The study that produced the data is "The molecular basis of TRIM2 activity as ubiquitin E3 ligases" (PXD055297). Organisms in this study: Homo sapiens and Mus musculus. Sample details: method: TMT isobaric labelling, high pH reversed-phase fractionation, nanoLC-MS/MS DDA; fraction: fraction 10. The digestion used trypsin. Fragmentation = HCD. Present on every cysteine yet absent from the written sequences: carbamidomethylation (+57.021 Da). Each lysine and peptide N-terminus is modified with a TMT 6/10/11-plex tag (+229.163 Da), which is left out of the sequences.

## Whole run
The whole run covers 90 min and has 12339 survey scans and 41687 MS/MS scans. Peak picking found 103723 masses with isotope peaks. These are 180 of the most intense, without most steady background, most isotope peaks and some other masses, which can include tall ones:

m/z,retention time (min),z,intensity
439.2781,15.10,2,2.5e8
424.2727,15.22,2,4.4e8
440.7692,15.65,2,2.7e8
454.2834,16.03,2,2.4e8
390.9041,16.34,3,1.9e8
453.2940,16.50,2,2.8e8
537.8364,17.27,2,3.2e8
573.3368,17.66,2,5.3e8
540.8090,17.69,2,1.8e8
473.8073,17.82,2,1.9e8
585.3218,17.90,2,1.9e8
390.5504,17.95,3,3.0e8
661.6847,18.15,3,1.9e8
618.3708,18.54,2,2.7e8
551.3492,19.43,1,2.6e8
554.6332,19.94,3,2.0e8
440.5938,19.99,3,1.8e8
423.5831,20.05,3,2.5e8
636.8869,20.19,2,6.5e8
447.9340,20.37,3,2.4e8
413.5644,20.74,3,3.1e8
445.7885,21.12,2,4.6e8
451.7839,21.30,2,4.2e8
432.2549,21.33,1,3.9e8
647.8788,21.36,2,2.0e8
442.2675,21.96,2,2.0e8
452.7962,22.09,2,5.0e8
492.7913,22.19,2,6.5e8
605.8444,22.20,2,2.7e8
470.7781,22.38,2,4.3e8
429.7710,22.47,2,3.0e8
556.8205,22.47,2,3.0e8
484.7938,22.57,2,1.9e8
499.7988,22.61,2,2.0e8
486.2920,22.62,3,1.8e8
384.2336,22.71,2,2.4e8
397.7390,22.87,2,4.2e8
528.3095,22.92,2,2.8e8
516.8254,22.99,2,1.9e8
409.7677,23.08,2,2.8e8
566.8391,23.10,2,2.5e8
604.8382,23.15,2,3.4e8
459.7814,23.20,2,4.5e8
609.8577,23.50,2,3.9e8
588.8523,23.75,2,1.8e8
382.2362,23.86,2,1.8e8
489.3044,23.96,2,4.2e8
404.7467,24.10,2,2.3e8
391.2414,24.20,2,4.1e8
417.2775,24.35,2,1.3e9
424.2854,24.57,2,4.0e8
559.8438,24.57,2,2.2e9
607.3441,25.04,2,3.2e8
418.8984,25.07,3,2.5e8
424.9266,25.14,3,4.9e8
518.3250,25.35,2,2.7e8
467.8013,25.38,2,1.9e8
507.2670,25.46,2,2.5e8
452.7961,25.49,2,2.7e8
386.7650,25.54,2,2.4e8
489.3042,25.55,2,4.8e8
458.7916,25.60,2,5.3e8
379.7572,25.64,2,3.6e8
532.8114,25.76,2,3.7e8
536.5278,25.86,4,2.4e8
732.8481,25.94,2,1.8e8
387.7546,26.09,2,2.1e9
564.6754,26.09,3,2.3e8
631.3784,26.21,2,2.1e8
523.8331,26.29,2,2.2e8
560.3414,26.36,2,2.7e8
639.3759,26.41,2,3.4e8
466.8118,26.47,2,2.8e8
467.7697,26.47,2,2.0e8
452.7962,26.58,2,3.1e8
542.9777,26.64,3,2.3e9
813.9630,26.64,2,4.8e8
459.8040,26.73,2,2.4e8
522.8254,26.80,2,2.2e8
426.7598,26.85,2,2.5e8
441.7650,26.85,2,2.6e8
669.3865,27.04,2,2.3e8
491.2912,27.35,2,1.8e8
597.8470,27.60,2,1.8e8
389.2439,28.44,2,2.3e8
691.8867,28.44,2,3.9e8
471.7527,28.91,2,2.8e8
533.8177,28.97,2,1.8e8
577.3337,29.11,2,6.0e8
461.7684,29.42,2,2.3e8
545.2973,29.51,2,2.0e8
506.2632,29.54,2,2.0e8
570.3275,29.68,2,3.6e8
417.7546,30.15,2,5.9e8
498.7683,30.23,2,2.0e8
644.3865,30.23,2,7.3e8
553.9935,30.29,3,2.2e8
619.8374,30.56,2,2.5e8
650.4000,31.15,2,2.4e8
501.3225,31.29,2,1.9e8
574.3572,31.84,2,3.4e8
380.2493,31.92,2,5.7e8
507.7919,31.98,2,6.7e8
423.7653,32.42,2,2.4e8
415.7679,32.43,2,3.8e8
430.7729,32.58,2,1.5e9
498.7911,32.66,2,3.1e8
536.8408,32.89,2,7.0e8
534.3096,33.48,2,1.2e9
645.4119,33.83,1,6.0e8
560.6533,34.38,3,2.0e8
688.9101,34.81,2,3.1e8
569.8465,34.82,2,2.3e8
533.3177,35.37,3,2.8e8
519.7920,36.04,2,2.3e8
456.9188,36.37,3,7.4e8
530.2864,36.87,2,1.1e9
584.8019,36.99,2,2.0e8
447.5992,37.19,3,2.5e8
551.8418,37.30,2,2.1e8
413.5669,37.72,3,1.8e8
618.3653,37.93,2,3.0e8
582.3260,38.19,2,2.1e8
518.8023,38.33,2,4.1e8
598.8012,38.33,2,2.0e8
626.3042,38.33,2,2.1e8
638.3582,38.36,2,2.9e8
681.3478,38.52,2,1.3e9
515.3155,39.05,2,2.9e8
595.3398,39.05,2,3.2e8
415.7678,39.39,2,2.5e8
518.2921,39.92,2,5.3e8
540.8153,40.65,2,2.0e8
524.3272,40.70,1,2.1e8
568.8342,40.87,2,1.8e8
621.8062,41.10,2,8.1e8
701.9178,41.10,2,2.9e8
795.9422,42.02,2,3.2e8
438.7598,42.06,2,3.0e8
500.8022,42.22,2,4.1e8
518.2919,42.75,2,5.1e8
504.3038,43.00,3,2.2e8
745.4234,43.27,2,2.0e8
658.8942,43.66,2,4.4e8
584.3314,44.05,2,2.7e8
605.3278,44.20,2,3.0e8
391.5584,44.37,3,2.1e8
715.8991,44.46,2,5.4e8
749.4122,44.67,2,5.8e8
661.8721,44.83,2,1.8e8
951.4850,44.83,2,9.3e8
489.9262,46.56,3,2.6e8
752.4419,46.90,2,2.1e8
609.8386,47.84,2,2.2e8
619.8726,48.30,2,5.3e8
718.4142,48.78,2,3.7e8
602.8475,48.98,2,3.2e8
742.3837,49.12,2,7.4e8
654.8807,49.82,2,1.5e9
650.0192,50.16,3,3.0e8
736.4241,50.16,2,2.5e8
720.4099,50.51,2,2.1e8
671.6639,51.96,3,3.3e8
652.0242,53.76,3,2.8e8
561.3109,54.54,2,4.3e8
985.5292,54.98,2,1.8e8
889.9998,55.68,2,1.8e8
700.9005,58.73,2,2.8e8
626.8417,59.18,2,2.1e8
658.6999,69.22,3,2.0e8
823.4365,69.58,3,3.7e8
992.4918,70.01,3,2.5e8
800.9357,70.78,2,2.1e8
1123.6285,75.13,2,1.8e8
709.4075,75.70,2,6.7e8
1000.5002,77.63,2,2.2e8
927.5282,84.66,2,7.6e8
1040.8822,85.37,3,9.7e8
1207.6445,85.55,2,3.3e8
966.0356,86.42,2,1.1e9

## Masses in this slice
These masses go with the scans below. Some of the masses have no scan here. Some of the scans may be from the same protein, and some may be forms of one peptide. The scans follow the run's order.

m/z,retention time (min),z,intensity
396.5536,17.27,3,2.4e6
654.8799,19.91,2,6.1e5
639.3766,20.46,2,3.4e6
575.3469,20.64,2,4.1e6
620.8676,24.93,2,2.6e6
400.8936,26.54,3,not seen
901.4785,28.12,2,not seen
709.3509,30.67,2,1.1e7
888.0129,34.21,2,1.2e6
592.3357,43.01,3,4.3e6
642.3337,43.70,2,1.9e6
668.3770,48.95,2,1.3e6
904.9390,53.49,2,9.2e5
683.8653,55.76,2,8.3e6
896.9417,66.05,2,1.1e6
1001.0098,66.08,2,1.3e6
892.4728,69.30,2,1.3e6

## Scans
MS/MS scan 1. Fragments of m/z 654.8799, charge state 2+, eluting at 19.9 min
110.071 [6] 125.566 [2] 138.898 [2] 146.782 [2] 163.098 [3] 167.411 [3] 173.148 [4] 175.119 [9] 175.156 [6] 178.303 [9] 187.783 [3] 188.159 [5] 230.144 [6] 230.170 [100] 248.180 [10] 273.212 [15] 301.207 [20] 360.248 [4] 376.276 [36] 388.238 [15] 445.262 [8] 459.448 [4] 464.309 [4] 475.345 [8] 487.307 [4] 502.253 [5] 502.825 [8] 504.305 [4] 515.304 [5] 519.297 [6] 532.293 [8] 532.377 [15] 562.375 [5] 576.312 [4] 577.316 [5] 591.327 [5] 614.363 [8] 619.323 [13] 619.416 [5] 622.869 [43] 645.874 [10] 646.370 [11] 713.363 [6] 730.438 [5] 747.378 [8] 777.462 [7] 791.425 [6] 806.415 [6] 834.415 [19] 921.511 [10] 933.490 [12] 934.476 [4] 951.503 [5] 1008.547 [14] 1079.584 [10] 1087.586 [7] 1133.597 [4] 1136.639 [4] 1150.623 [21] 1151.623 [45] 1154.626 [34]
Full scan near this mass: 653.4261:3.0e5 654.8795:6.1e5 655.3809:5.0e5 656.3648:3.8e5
Fragment annotation:
y1+ +K	376.276
y2+ +V	475.345
y3+ +S	562.375
y6+ +SAG	777.462
y8+ +GS	921.511
y9+ +S	1008.547
b1+ +A	301.207
b2+ +S	388.238
b3+ +G	445.262
b4+ +S	532.293
b5+ +S	619.323
b7+ +AG	747.378
b8+ +S	834.415
b9+ +V	933.490
a1+	273.212
a2+	360.248
a5+	591.327
a8+	806.415
prec-H2O++	645.874
prec-NH3++	646.370
cleaved tag	230.170
Suggested sequence: ASGSSAGSVK, 99%
Protein: FERM domain-containing protein 6 (Frmd6, Q8C0V9)

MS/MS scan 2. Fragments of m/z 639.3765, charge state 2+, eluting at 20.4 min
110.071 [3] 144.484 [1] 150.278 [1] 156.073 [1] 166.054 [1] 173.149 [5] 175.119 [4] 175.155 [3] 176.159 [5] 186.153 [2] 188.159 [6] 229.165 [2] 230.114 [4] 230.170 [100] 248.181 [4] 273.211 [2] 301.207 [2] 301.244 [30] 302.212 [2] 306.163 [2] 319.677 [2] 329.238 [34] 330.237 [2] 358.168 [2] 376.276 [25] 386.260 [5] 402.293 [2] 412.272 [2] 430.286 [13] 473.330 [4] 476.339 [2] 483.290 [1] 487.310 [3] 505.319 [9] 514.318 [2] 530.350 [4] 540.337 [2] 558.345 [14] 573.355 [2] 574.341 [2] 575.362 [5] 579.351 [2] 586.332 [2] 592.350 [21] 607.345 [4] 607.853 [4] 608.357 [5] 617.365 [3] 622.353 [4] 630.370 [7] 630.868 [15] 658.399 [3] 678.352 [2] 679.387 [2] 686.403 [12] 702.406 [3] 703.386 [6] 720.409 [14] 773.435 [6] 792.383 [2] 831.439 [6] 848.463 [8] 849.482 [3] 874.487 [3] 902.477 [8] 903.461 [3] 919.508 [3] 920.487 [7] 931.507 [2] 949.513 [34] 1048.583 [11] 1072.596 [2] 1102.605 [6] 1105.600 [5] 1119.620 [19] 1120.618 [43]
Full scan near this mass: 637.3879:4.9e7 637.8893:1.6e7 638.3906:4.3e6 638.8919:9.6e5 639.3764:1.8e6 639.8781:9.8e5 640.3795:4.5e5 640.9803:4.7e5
Fragment annotation:
y1+ +K	376.276
y2+ +E	505.319
y3+ +S	592.350
y4+ +Q	720.409
y5+ +Q	848.463
y6+ +T	949.513
b1+ +V	329.238
b2+ +T	430.286
b3+ +Q	558.345
b4+ +Q	686.403
b5+ +S	773.435
b6+ +E	902.477
y2-H2O+	487.310
y3-H2O+	574.341
y4-NH3+	703.386
y5-NH3+	831.439
y6-H2O+	931.507
b2-H2O+	412.272
b3-H2O+	540.337
a1+	301.244
a2+	402.293
a3+	530.350
a6+	874.487
prec-H2O++	630.370
prec-NH3++	630.868
internal TQ	230.114
cleaved tag	230.170
Suggested sequence: VTQQSEK, 99%
Protein: Integrator complex subunit 7 (Ints7, Q7TQK1)

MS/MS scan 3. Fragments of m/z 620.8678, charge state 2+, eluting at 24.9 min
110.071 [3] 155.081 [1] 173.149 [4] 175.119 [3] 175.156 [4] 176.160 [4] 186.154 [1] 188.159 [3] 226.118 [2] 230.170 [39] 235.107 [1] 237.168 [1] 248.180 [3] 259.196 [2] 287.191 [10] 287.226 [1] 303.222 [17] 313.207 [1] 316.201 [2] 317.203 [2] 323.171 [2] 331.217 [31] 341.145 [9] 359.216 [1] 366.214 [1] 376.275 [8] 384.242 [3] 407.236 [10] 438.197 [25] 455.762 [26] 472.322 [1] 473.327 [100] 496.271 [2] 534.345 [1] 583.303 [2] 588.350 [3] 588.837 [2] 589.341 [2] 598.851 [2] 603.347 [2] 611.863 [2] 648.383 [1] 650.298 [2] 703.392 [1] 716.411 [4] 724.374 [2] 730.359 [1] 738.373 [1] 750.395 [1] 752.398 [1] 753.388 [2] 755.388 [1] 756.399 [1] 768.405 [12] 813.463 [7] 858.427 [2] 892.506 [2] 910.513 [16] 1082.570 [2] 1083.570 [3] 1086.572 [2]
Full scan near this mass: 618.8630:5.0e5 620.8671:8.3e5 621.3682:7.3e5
Fragment annotation:
y1+ +K	376.275
y2+ +P	473.327
y3+ +D	588.350
y5+ +GA	716.411
y6+ +P	813.463
y6++	407.236
y7+ +P	910.513
y7++	455.762
b1+ +T	331.217
b6+	768.405
y7-H2O+	892.506
b6-H2O+	750.395
a1+	303.222
prec-H2O++	611.863
internal PG	155.081
internal PGA	226.118
internal PPGA	323.171
internal PGAD	341.145
internal PPGAD	438.197
cleaved tag	230.170
Suggested sequence: TPPGADPK, 99%
Protein: Anaphase-promoting complex subunit 10 (Anapc10, Q8K2H6)

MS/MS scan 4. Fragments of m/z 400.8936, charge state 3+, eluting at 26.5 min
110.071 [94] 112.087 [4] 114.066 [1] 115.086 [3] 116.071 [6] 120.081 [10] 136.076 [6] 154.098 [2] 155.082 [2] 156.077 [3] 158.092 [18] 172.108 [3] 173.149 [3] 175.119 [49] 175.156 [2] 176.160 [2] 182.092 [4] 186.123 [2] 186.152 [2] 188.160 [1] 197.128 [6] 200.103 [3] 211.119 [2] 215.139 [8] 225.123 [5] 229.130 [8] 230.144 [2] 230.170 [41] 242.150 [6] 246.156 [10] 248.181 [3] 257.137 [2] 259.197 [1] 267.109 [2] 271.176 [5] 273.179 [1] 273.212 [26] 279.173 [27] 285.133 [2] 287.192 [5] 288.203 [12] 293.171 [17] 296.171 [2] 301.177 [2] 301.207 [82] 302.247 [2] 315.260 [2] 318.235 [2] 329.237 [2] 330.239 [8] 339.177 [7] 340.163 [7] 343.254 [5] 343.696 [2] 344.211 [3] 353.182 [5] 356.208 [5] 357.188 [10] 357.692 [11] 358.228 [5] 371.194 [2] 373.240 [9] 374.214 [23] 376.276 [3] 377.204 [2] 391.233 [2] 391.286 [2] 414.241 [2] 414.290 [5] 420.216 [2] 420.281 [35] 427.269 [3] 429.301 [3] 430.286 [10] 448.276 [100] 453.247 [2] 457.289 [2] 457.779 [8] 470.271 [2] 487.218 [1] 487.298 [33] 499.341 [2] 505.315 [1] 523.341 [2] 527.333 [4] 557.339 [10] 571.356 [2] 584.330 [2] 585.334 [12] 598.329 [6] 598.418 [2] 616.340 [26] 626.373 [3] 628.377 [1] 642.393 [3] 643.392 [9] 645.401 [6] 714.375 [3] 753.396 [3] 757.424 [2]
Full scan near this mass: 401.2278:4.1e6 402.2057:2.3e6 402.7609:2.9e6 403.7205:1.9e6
Fragment annotation:
y1+ +R	175.119
y2+ +A	246.156
y3+ +Q	374.214
y4+ +I	487.298
y5+ +E	616.340
y6+ +H	753.396
y6++	377.204
b1+ +A	301.207
b2+ +F	448.276
b3+ +H	585.334
b3++	293.171
b4+ +E	714.375
b4++	357.692
y1-NH3+	158.092
y2-NH3+	229.130
y3-NH3+	357.188
y4-NH3+	470.271
y5-H2O+	598.329
a1+	273.212
a2+	420.281
a3+	557.339
internal QA-CO	172.108
internal QA	200.103
internal IQ	242.150
internal HE	267.109
internal FH	285.133
internal EIQ-H2O	353.182
internal EIQ	371.194
immonium H	110.071
immonium R-NH3	112.087
immonium F	120.081
cleaved tag	230.170
Suggested sequence: AFHEIQAR, 99%
Protein: Ribosome assembly protein METTL17, mitochondrial (Mettl17, Q3U2U7)

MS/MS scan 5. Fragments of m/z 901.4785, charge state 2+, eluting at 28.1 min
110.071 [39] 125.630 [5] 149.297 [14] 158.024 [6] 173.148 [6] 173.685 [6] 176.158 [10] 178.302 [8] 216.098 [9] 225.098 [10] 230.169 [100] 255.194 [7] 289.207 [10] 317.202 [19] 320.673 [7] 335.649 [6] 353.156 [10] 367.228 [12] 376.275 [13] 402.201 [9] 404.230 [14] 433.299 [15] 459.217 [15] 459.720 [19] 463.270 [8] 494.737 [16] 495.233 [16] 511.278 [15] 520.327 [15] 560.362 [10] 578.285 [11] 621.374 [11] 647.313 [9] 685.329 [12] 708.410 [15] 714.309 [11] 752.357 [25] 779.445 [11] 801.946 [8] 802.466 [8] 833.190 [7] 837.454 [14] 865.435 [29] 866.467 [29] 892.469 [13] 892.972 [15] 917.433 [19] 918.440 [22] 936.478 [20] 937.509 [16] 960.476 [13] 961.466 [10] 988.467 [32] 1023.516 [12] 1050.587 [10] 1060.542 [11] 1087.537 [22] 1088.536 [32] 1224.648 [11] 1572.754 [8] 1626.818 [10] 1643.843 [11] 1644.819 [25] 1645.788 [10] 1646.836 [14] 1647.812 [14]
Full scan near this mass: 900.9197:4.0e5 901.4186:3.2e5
Fragment annotation: no assignments
Suggested sequence: no peptide assigned

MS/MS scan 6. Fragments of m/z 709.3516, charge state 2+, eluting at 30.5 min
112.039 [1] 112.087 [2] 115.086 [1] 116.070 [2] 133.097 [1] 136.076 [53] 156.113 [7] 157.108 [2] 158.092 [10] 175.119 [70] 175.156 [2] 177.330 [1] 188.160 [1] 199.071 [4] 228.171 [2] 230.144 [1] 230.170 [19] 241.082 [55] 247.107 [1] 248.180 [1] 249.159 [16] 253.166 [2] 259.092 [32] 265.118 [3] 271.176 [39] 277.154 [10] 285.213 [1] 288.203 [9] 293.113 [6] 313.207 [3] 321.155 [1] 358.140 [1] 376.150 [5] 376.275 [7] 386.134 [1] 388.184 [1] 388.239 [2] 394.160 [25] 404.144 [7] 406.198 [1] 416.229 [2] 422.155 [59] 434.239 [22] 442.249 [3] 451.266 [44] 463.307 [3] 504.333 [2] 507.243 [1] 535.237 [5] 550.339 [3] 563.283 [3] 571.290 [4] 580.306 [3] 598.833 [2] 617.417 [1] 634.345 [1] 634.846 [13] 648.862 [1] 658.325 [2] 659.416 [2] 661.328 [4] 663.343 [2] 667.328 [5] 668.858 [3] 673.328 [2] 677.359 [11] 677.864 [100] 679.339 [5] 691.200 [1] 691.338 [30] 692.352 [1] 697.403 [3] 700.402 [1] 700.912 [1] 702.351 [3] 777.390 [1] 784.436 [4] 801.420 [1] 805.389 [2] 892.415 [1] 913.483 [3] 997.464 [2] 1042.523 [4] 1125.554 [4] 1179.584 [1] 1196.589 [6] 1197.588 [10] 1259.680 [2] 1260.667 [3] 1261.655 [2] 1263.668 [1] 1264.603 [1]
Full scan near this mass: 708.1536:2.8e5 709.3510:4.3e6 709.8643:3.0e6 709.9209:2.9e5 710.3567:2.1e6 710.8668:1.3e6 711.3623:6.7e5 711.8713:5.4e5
Fragment annotation: no assignments
Suggested sequence: unassigned

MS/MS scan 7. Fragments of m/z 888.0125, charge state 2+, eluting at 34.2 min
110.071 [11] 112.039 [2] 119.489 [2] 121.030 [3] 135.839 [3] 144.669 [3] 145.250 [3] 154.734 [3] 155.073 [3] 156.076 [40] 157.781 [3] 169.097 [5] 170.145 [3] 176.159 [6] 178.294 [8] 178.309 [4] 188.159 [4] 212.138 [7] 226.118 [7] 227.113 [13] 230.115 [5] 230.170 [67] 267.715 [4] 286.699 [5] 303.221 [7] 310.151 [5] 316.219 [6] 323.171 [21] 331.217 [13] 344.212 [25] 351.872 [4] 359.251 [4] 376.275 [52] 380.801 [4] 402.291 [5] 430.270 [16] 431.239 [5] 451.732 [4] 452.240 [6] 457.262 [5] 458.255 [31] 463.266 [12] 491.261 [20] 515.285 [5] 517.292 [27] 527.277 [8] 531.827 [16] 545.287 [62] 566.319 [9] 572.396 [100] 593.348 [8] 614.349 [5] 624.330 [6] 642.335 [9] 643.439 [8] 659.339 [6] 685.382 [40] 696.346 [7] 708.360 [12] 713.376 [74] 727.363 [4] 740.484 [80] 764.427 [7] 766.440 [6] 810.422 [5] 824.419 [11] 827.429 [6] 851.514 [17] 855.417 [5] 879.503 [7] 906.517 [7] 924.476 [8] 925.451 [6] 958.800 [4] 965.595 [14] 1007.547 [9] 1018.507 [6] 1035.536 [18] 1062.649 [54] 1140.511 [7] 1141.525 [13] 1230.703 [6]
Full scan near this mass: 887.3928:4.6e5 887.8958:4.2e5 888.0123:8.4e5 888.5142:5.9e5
Fragment annotation:
y1+ +K	376.275
y3+ +PV	572.396
y4+ +A	643.439
y5+ +P	740.484
y7+ +PQ	965.595
y8+ +P	1062.649
y8++	531.827
b1+ +N	344.212
b2+ +N	458.255
b3+ +S	545.287
b4+ +P	642.335
b5+ +A	713.376
b6+ +P	810.422
b8+ +PQ	1035.536
y1-NH3+	359.251
y6-NH3+	851.514
b3-H2O+	527.277
b4-H2O+	624.330
b5-NH3+	696.346
b8-NH3+	1018.507
a1+	316.219
a3+	517.292
a5+	685.382
a8+	1007.547
prec-NH3++	879.503
internal PA	169.097
internal PQ	226.118
internal PPQ	323.171
internal PAPPQ	491.261
cleaved tag	230.170
Suggested sequence: NNSPAPPQPAPVK, 99%
Protein: Cyclin-dependent kinase 12 (Cdk12, Q14AX6)

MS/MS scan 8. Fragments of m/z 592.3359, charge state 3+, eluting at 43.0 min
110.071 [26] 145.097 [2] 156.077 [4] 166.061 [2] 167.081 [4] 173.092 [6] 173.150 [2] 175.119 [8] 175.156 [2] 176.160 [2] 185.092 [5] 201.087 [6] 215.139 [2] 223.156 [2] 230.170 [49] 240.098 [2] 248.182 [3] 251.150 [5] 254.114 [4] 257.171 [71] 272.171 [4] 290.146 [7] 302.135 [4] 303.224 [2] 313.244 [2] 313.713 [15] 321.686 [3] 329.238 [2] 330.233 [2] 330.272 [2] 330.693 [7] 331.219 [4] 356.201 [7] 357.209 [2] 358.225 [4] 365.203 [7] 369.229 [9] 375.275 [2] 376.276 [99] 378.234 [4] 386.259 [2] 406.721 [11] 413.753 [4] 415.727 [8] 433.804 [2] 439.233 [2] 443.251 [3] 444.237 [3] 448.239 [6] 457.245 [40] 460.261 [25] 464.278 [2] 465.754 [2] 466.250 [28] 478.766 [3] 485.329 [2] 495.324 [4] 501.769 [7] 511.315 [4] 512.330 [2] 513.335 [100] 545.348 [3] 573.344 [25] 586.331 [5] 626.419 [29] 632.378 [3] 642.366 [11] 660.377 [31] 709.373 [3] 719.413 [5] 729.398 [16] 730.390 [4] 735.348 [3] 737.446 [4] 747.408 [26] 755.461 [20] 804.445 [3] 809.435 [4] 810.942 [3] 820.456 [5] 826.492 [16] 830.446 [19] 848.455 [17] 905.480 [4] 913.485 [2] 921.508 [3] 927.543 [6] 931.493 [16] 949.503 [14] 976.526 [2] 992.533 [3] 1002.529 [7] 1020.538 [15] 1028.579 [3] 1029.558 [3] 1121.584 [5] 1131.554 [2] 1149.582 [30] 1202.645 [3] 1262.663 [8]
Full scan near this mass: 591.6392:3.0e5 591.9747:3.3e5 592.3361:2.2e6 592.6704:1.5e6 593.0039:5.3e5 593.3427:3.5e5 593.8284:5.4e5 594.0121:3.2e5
Fragment annotation:
y1+ +K	376.276
y2+ +H	513.335
y2++	257.171
y3+ +L	626.419
y3++	313.713
y4+ +E	755.461
y4++	378.234
y5+ +A	826.492
y5++	413.753
y6+ +T	927.543
y6++	464.278
b1+ +T	331.219
b2+ +E	460.261
b3+ +L	573.344
b4+ +S	660.377
b5+ +S	747.408
b6+ +T	848.455
b7+ +T	949.503
b8+ +A	1020.538
b9+ +E	1149.582
b10+ +L	1262.663
y2-H2O+	495.324
y4-H2O+	737.446
y4-H2O++	369.229
b4-H2O+	642.366
b5-H2O+	729.398
b6-H2O+	830.446
b7-H2O+	931.493
b8-H2O+	1002.529
a1+	303.224
a3+	545.348
a4+	632.378
a5+	719.413
a6+	820.456
a7+	921.508
a9+	1121.584
prec-H2O+++	586.331
internal TA-CO	145.097
internal TA	173.092
internal AE	201.087
internal LH-CO	223.156
internal LH	251.150
internal TAE	302.135
immonium H	110.071
cleaved tag	230.170
Suggested sequence: TELSSTTAELHK, 99%
Protein: Kinesin-like protein KIF20A (Kif20a, P97329)

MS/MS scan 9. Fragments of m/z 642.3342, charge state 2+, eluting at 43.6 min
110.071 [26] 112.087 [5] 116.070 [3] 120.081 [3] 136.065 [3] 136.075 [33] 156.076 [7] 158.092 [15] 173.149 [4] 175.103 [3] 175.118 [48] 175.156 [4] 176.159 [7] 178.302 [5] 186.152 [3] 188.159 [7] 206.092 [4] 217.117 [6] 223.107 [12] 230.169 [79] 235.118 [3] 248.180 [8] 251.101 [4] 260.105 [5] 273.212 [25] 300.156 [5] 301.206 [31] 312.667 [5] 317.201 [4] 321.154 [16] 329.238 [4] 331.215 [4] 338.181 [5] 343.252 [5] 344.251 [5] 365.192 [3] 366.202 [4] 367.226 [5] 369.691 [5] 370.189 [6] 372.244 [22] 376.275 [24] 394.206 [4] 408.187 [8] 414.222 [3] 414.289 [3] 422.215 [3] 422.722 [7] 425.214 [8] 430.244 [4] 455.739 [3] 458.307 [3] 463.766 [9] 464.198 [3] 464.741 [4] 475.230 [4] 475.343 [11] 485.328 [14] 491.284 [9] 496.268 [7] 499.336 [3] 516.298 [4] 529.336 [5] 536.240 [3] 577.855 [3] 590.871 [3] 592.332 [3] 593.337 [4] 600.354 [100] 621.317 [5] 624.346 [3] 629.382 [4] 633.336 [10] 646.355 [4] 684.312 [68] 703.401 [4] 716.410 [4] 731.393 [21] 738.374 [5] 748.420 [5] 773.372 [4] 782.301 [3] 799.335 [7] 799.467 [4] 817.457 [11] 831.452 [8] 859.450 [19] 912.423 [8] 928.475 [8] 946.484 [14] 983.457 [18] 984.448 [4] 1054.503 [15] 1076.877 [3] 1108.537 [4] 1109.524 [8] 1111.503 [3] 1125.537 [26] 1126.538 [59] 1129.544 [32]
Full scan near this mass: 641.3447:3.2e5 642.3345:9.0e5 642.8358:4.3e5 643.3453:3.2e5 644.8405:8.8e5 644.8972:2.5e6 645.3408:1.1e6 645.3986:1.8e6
Fragment annotation:
y1+ +R	175.118
y2+ +Y	338.181
y3+ +S	425.214
y5+ +MQ	684.312
y6+ +D	799.335
y7+ +L	912.423
y8+ +A	983.457
b1+ +A	301.206
b2+ +A	372.244
b3+ +L	485.328
b4+ +D	600.354
b5+ +M	731.393
b6+ +Q	859.450
b7+ +S	946.484
y1-NH3+	158.092
y2-NH3+	321.154
y3-NH3+	408.187
y4-NH3+	536.240
b7-H2O+	928.475
a1+	273.212
a2+	344.251
a5+	703.401
a6+	831.452
internal SY-CO	223.107
internal SY	251.101
internal MQ	260.105
internal ALD	300.156
immonium R-NH3	112.087
immonium Y	136.075
cleaved tag	230.169
Suggested sequence: AALDMQSYR, 99%
Protein: Protein Smaug homolog 2 (Samd4b, Q80XS6)

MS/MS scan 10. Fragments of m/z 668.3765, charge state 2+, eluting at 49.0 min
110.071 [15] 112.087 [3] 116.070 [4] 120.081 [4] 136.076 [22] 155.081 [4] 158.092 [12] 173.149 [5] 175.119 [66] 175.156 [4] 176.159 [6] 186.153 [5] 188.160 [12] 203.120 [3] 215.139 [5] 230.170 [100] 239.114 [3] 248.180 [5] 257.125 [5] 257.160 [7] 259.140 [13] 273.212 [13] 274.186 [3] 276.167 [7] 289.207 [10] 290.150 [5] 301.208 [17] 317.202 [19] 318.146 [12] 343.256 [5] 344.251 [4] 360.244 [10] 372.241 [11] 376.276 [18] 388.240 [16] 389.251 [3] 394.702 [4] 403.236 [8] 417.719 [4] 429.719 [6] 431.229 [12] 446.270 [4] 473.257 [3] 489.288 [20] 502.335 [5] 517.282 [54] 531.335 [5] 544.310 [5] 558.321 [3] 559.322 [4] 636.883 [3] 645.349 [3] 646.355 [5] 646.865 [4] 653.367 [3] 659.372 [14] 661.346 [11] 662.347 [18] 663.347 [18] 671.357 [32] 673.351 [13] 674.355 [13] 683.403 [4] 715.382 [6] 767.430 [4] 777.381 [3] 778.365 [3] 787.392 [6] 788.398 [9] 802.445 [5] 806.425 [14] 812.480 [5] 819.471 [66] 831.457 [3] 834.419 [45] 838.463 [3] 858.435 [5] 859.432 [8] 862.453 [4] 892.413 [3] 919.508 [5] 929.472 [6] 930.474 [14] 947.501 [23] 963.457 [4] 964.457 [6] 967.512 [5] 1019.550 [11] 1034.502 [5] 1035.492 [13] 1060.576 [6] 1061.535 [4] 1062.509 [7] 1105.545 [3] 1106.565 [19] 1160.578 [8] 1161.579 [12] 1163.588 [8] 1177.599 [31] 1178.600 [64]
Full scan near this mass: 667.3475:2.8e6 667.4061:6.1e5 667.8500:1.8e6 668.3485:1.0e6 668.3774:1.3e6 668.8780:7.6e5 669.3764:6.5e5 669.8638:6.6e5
Fragment annotation:
y1+ +R	175.119
y2+ +T	276.167
y3+ +L	389.251
y4+ +L	502.335
y7+ +PGY	819.471
y9+ +AE	1019.550
b1+ +S	317.202
b2+ +A	388.240
b3+ +E	517.282
b5+ +PG	671.357
b6+ +Y	834.419
b7+ +L	947.501
y1-NH3+	158.092
y2-NH3+	259.140
y7-NH3+	802.445
a1+	289.207
a2+	360.244
a3+	489.288
a6+	806.425
a7+	919.508
prec-H2O++	659.372
internal PGY	318.146
internal PGYL	431.229
internal PGYLL	544.310
immonium R-NH3	112.087
immonium Y	136.076
cleaved tag	230.170
Suggested sequence: SAEPGYLLTR, 99%
Protein: Protocadherin-10 (PCDH10, Q9P2E7, Homo sapiens)

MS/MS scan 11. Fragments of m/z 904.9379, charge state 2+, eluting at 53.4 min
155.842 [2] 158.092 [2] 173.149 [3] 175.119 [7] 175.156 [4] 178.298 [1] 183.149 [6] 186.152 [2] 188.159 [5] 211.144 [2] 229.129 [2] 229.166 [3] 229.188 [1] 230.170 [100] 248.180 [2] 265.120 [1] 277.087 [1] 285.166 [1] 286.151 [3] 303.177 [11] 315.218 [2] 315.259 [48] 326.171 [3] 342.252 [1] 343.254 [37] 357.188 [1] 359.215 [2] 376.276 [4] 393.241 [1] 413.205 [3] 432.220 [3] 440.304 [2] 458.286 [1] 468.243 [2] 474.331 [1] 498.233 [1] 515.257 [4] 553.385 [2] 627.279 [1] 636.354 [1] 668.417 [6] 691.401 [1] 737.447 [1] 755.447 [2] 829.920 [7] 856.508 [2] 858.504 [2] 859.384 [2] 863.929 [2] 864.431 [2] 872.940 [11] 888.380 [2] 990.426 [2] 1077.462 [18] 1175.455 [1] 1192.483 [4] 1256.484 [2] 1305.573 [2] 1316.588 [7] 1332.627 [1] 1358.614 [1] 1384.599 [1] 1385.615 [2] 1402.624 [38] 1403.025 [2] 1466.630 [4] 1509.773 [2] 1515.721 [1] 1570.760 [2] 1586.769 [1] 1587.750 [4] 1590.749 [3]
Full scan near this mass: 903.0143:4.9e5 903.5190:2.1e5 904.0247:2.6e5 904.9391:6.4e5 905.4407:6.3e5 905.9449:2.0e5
Fragment annotation:
y1+ +R	175.119
y2+ +Q	303.177
y3+ +E	432.220
y10+	1256.484
y12+ +PI	1466.630
b1+ +I	343.254
b2+ +P	440.304
b3+ +I	553.385
b4+ +D	668.417
b5+ +S	755.447
y1-NH3+	158.092
y2-H2O+	285.166
y2-NH3+	286.151
y8-CH4SO+	990.426
y9-CH4SO+	1077.462
y10-CH4SO+	1192.483
y11-CH4SO+	1305.573
y12-CH4SO+	1402.624
b12-CH4SO+	1570.760
a1+	315.259
prec-CH4SO++	872.940
internal PID	326.171
internal PIDS	413.205
cleaved tag	230.170
Suggested sequence: IPIDSM(+15.99)TNEMEQR, 80%; else IPIDSMTNEM(+15.99)EQR, 20%
Too few site-determining ions to place the modification firmly.
Protein: Integrator complex subunit 7 (Ints7, Q7TQK1)

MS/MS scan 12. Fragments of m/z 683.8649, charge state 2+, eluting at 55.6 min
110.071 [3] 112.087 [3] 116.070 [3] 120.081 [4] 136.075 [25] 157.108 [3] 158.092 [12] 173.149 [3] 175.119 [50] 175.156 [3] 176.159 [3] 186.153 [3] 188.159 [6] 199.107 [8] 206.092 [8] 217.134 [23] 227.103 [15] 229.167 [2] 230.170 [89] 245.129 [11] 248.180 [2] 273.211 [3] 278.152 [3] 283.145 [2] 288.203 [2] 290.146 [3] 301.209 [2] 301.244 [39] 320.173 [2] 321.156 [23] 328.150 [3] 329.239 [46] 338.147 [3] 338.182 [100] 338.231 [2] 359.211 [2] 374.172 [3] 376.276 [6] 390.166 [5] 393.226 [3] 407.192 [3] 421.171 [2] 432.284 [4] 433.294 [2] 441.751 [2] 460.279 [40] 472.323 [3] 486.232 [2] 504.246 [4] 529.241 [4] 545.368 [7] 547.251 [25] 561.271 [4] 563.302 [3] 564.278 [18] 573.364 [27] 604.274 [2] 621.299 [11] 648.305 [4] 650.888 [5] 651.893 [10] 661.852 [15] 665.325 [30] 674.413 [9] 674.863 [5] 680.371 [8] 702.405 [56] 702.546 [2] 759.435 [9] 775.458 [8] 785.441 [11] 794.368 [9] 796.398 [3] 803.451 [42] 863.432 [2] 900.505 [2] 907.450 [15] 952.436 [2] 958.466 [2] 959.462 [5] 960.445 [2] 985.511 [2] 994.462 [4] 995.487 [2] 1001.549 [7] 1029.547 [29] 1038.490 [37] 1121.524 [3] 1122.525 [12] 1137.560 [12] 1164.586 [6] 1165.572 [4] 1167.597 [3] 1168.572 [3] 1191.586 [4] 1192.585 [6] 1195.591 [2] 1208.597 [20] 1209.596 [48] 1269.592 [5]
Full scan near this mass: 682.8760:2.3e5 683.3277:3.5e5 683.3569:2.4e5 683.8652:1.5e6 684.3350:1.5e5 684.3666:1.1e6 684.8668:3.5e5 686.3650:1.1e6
Fragment annotation:
y1+ +R	175.119
y2+ +Y	338.182
y4+ +PE	564.278
y5+ +T	665.325
y6+ +E	794.368
y7+ +L	907.450
y8+ +M	1038.490
b1+ +V	329.239
b2+ +M	460.279
b3+ +L	573.364
b4+ +E	702.405
b5+ +T	803.451
b6+ +P	900.505
b7+ +E	1029.547
y1-H2O+	157.108
y1-NH3+	158.092
y2-H2O+	320.173
y2-NH3+	321.156
y4-NH3+	547.251
y5-NH3+	648.305
b5-H2O+	785.441
a1+	301.244
a2+	432.284
a3+	545.368
a4+	674.413
a5+	775.458
a7+	1001.549
prec-H2O++	674.863
internal TP	199.107
internal PE	227.103
internal ETP	328.150
internal MLE	374.172
internal PEY	390.166
immonium R-NH3	112.087
immonium Y	136.075
cleaved tag	230.170
Suggested sequence: VMLETPEYR, 99%
Protein: CYFIP-related Rac1 interactor A (Cyria, Q8BHZ0) (or a close relative)

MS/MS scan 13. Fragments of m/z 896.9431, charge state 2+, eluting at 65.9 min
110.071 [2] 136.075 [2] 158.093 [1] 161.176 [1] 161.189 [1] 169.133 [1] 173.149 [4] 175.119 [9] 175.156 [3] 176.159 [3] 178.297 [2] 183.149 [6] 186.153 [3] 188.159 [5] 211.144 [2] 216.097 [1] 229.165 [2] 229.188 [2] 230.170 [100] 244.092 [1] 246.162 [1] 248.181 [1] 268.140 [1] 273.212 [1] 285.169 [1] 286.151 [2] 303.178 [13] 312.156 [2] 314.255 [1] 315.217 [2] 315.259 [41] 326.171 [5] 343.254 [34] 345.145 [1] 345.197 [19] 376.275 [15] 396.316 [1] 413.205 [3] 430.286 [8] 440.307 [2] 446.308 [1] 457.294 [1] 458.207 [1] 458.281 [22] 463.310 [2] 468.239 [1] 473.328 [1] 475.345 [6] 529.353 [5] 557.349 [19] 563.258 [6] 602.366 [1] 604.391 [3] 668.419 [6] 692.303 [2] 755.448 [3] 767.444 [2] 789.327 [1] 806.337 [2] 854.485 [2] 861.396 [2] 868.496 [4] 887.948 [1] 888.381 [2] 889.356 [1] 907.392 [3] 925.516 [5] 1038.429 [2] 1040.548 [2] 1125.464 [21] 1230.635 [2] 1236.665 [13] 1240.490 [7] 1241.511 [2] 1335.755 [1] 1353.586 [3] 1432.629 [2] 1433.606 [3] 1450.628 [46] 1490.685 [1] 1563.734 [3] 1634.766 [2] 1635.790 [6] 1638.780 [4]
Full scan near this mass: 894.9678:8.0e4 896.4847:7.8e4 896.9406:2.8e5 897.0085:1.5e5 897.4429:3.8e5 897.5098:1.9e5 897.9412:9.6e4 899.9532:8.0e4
Fragment annotation:
y1+ +R	175.119
y2+ +Q	303.178
y4+ +ME	563.258
y5+ +E	692.303
y6+ +N	806.337
y7+ +T	907.392
y8+ +M	1038.429
y9+ +S	1125.464
y10+ +D	1240.490
y11+ +I	1353.586
y12+ +P	1450.628
b1+ +I	343.254
b2+ +P	440.307
b4+ +ID	668.419
b5+ +S	755.448
b9+	1230.635
y1-NH3+	158.093
y2-H2O+	285.169
y2-NH3+	286.151
y6-NH3+	789.327
y12-H2O+	1432.629
y12-NH3+	1433.606
a1+	315.259
internal PI-CO	183.149
internal PI	211.144
internal TN	216.097
internal NE	244.092
internal PID	326.171
internal PIDS	413.205
cleaved tag	230.170
Suggested sequence: IPIDSMTNEMEQR, 99%
Protein: Integrator complex subunit 7 (Ints7, Q7TQK1)

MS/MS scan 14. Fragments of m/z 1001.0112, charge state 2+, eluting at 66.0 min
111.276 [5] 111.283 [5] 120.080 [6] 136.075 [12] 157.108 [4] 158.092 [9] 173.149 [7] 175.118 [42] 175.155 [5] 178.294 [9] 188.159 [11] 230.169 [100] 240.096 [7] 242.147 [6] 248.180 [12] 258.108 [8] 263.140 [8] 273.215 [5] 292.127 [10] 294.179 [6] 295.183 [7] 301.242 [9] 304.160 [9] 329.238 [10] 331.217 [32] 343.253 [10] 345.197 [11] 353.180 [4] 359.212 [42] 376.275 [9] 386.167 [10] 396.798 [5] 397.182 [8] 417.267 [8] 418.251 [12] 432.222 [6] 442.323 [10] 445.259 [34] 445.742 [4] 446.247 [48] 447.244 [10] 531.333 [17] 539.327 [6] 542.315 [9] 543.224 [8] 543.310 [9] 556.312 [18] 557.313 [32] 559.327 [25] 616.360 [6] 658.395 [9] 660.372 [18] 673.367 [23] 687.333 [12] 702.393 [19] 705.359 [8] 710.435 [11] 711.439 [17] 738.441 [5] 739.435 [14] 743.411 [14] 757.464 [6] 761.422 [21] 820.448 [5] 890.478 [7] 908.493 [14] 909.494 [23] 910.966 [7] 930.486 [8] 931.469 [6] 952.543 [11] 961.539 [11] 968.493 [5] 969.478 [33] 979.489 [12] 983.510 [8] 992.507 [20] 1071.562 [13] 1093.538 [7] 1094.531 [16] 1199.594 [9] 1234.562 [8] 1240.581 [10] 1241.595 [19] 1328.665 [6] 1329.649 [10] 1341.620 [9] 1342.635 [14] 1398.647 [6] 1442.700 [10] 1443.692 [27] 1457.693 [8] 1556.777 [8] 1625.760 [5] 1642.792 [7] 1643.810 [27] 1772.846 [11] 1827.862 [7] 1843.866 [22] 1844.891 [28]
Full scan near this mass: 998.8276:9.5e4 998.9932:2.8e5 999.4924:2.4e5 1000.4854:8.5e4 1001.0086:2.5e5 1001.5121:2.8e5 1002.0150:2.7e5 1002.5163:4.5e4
Fragment annotation:
y1+ +R	175.118
y2+ +E	304.160
y3+ +Q	432.222
y5+ +QI	673.367
y8+ +YQE	1093.538
y9+ +F	1240.581
y10+ +T	1341.620
y11+ +T	1442.700
y13+ +SL	1642.792
b1+ +E	359.212
b2+ +S	446.247
b3+ +L	559.327
b4+ +T	660.372
b5+ +T	761.422
b6+ +F	908.493
b7+ +Y	1071.562
b8+ +Q	1199.594
b9+ +E	1328.665
y1-H2O+	157.108
y1-NH3+	158.092
y13-NH3+	1625.760
b5-H2O+	743.411
b6-H2O+	890.478
a1+	331.217
a2+	418.251
a3+	531.333
prec-NH3++	992.507
internal QEQ	386.167
immonium F	120.080
immonium Y	136.075
cleaved tag	230.169
Suggested sequence: ESLTTFYQEQIQER, 99%
Protein: Kinesin-like protein KIF20A (Kif20a, P97329)

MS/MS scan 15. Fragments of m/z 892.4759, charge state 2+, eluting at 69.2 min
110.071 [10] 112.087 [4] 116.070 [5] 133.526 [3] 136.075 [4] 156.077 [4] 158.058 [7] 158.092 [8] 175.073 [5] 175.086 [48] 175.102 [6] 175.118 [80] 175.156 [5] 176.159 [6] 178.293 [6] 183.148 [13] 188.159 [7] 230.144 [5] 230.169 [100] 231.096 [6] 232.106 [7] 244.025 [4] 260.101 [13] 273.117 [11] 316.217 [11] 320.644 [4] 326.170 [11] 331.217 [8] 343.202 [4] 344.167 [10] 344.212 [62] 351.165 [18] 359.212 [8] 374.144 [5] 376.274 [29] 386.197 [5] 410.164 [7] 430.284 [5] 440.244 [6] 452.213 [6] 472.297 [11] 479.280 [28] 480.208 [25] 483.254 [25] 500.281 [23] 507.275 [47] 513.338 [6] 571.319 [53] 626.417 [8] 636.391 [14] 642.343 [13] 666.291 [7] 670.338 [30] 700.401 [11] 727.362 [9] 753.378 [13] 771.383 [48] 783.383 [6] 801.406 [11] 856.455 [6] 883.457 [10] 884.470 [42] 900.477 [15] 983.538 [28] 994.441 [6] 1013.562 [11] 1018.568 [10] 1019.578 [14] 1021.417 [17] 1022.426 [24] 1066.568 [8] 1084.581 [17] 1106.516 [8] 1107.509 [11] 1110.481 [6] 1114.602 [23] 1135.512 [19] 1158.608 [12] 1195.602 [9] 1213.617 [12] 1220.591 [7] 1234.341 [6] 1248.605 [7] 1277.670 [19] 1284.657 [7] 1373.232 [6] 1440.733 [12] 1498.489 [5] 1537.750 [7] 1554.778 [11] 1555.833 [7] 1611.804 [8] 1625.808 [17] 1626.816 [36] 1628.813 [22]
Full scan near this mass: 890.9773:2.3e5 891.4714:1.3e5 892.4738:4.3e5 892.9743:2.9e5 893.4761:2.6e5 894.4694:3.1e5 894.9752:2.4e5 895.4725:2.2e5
Fragment annotation:
y1+ +R	175.118
y4+ +PLD	500.281
y5+ +A	571.319
y7+ +TE	801.406
y8+ +V	900.477
y9+ +I	1013.562
y10+ +T	1114.602
y11+ +Y	1277.670
y12+ +Y	1440.733
b1+ +N	344.212
b2+ +Y	507.275
b3+ +Y	670.338
b4+ +T	771.383
b5+ +I	884.470
b6+ +V	983.538
b7+ +T	1084.581
b8+ +E	1213.617
b9+ +A	1284.657
y1-NH3+	158.092
y2-NH3+	273.117
y3-NH3+	386.197
y4-NH3+	483.254
b4-H2O+	753.378
b7-H2O+	1066.568
b8-H2O+	1195.602
a1+	316.217
a2+	479.280
a3+	642.343
prec-H2O++	883.457
internal TE	231.096
internal PLD	326.170
immonium R-NH3	112.087
immonium Y	136.075
cleaved tag	230.169
Suggested sequence: NYYTIVTEAPLDR, 99%
Protein: Protocadherin-10 (PCDH10, Q9P2E7, Homo sapiens)

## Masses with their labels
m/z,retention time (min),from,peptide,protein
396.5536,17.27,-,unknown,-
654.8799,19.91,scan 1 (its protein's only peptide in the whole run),ASGSSAGSVK,Frmd6 (rests on one peptide)
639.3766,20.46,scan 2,VTQQSEK,Ints7
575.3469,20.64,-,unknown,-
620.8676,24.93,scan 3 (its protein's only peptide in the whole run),TPPGADPK,Anapc10 (rests on one peptide)
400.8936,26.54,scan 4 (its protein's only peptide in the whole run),AFHEIQAR,Mettl17 (rests on one peptide)
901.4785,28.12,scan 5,unknown,-
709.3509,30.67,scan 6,unknown,-
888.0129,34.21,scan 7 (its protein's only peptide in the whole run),NNSPAPPQPAPVK,Cdk12 (rests on one peptide)
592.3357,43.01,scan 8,TELSSTTAELHK,Kif20a
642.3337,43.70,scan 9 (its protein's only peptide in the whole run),AALDMQSYR,Samd4b (rests on one peptide)
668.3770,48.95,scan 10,SAEPGYLLTR,PCDH10
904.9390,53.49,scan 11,IPIDSM(+15.99)TNEMEQR (site uncertain),Ints7
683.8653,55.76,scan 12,VMLETPEYR,Cyria (or a close relative)
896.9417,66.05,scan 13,IPIDSMTNEMEQR,Ints7
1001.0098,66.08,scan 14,ESLTTFYQEQIQER,Kif20a
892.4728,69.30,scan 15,NYYTIVTEAPLDR,PCDH10

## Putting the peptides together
- Scans 2, 11 and 13: 2 peptides of Integrator complex subunit 7 (Ints7, Q7TQK1). These scans cover residues 86-92 and 868-880 of its 966 residues.
- Scans 8 and 14: 2 peptides of Kinesin-like protein KIF20A (Kif20a, P97329). These scans cover residues 630-643 and 699-710 of its 887 residues.
- Scans 10 and 15: 2 peptides of Protocadherin-10 (PCDH10, Q9P2E7, Homo sapiens). These scans cover residues 411-423 and 593-602 of its 1040 residues.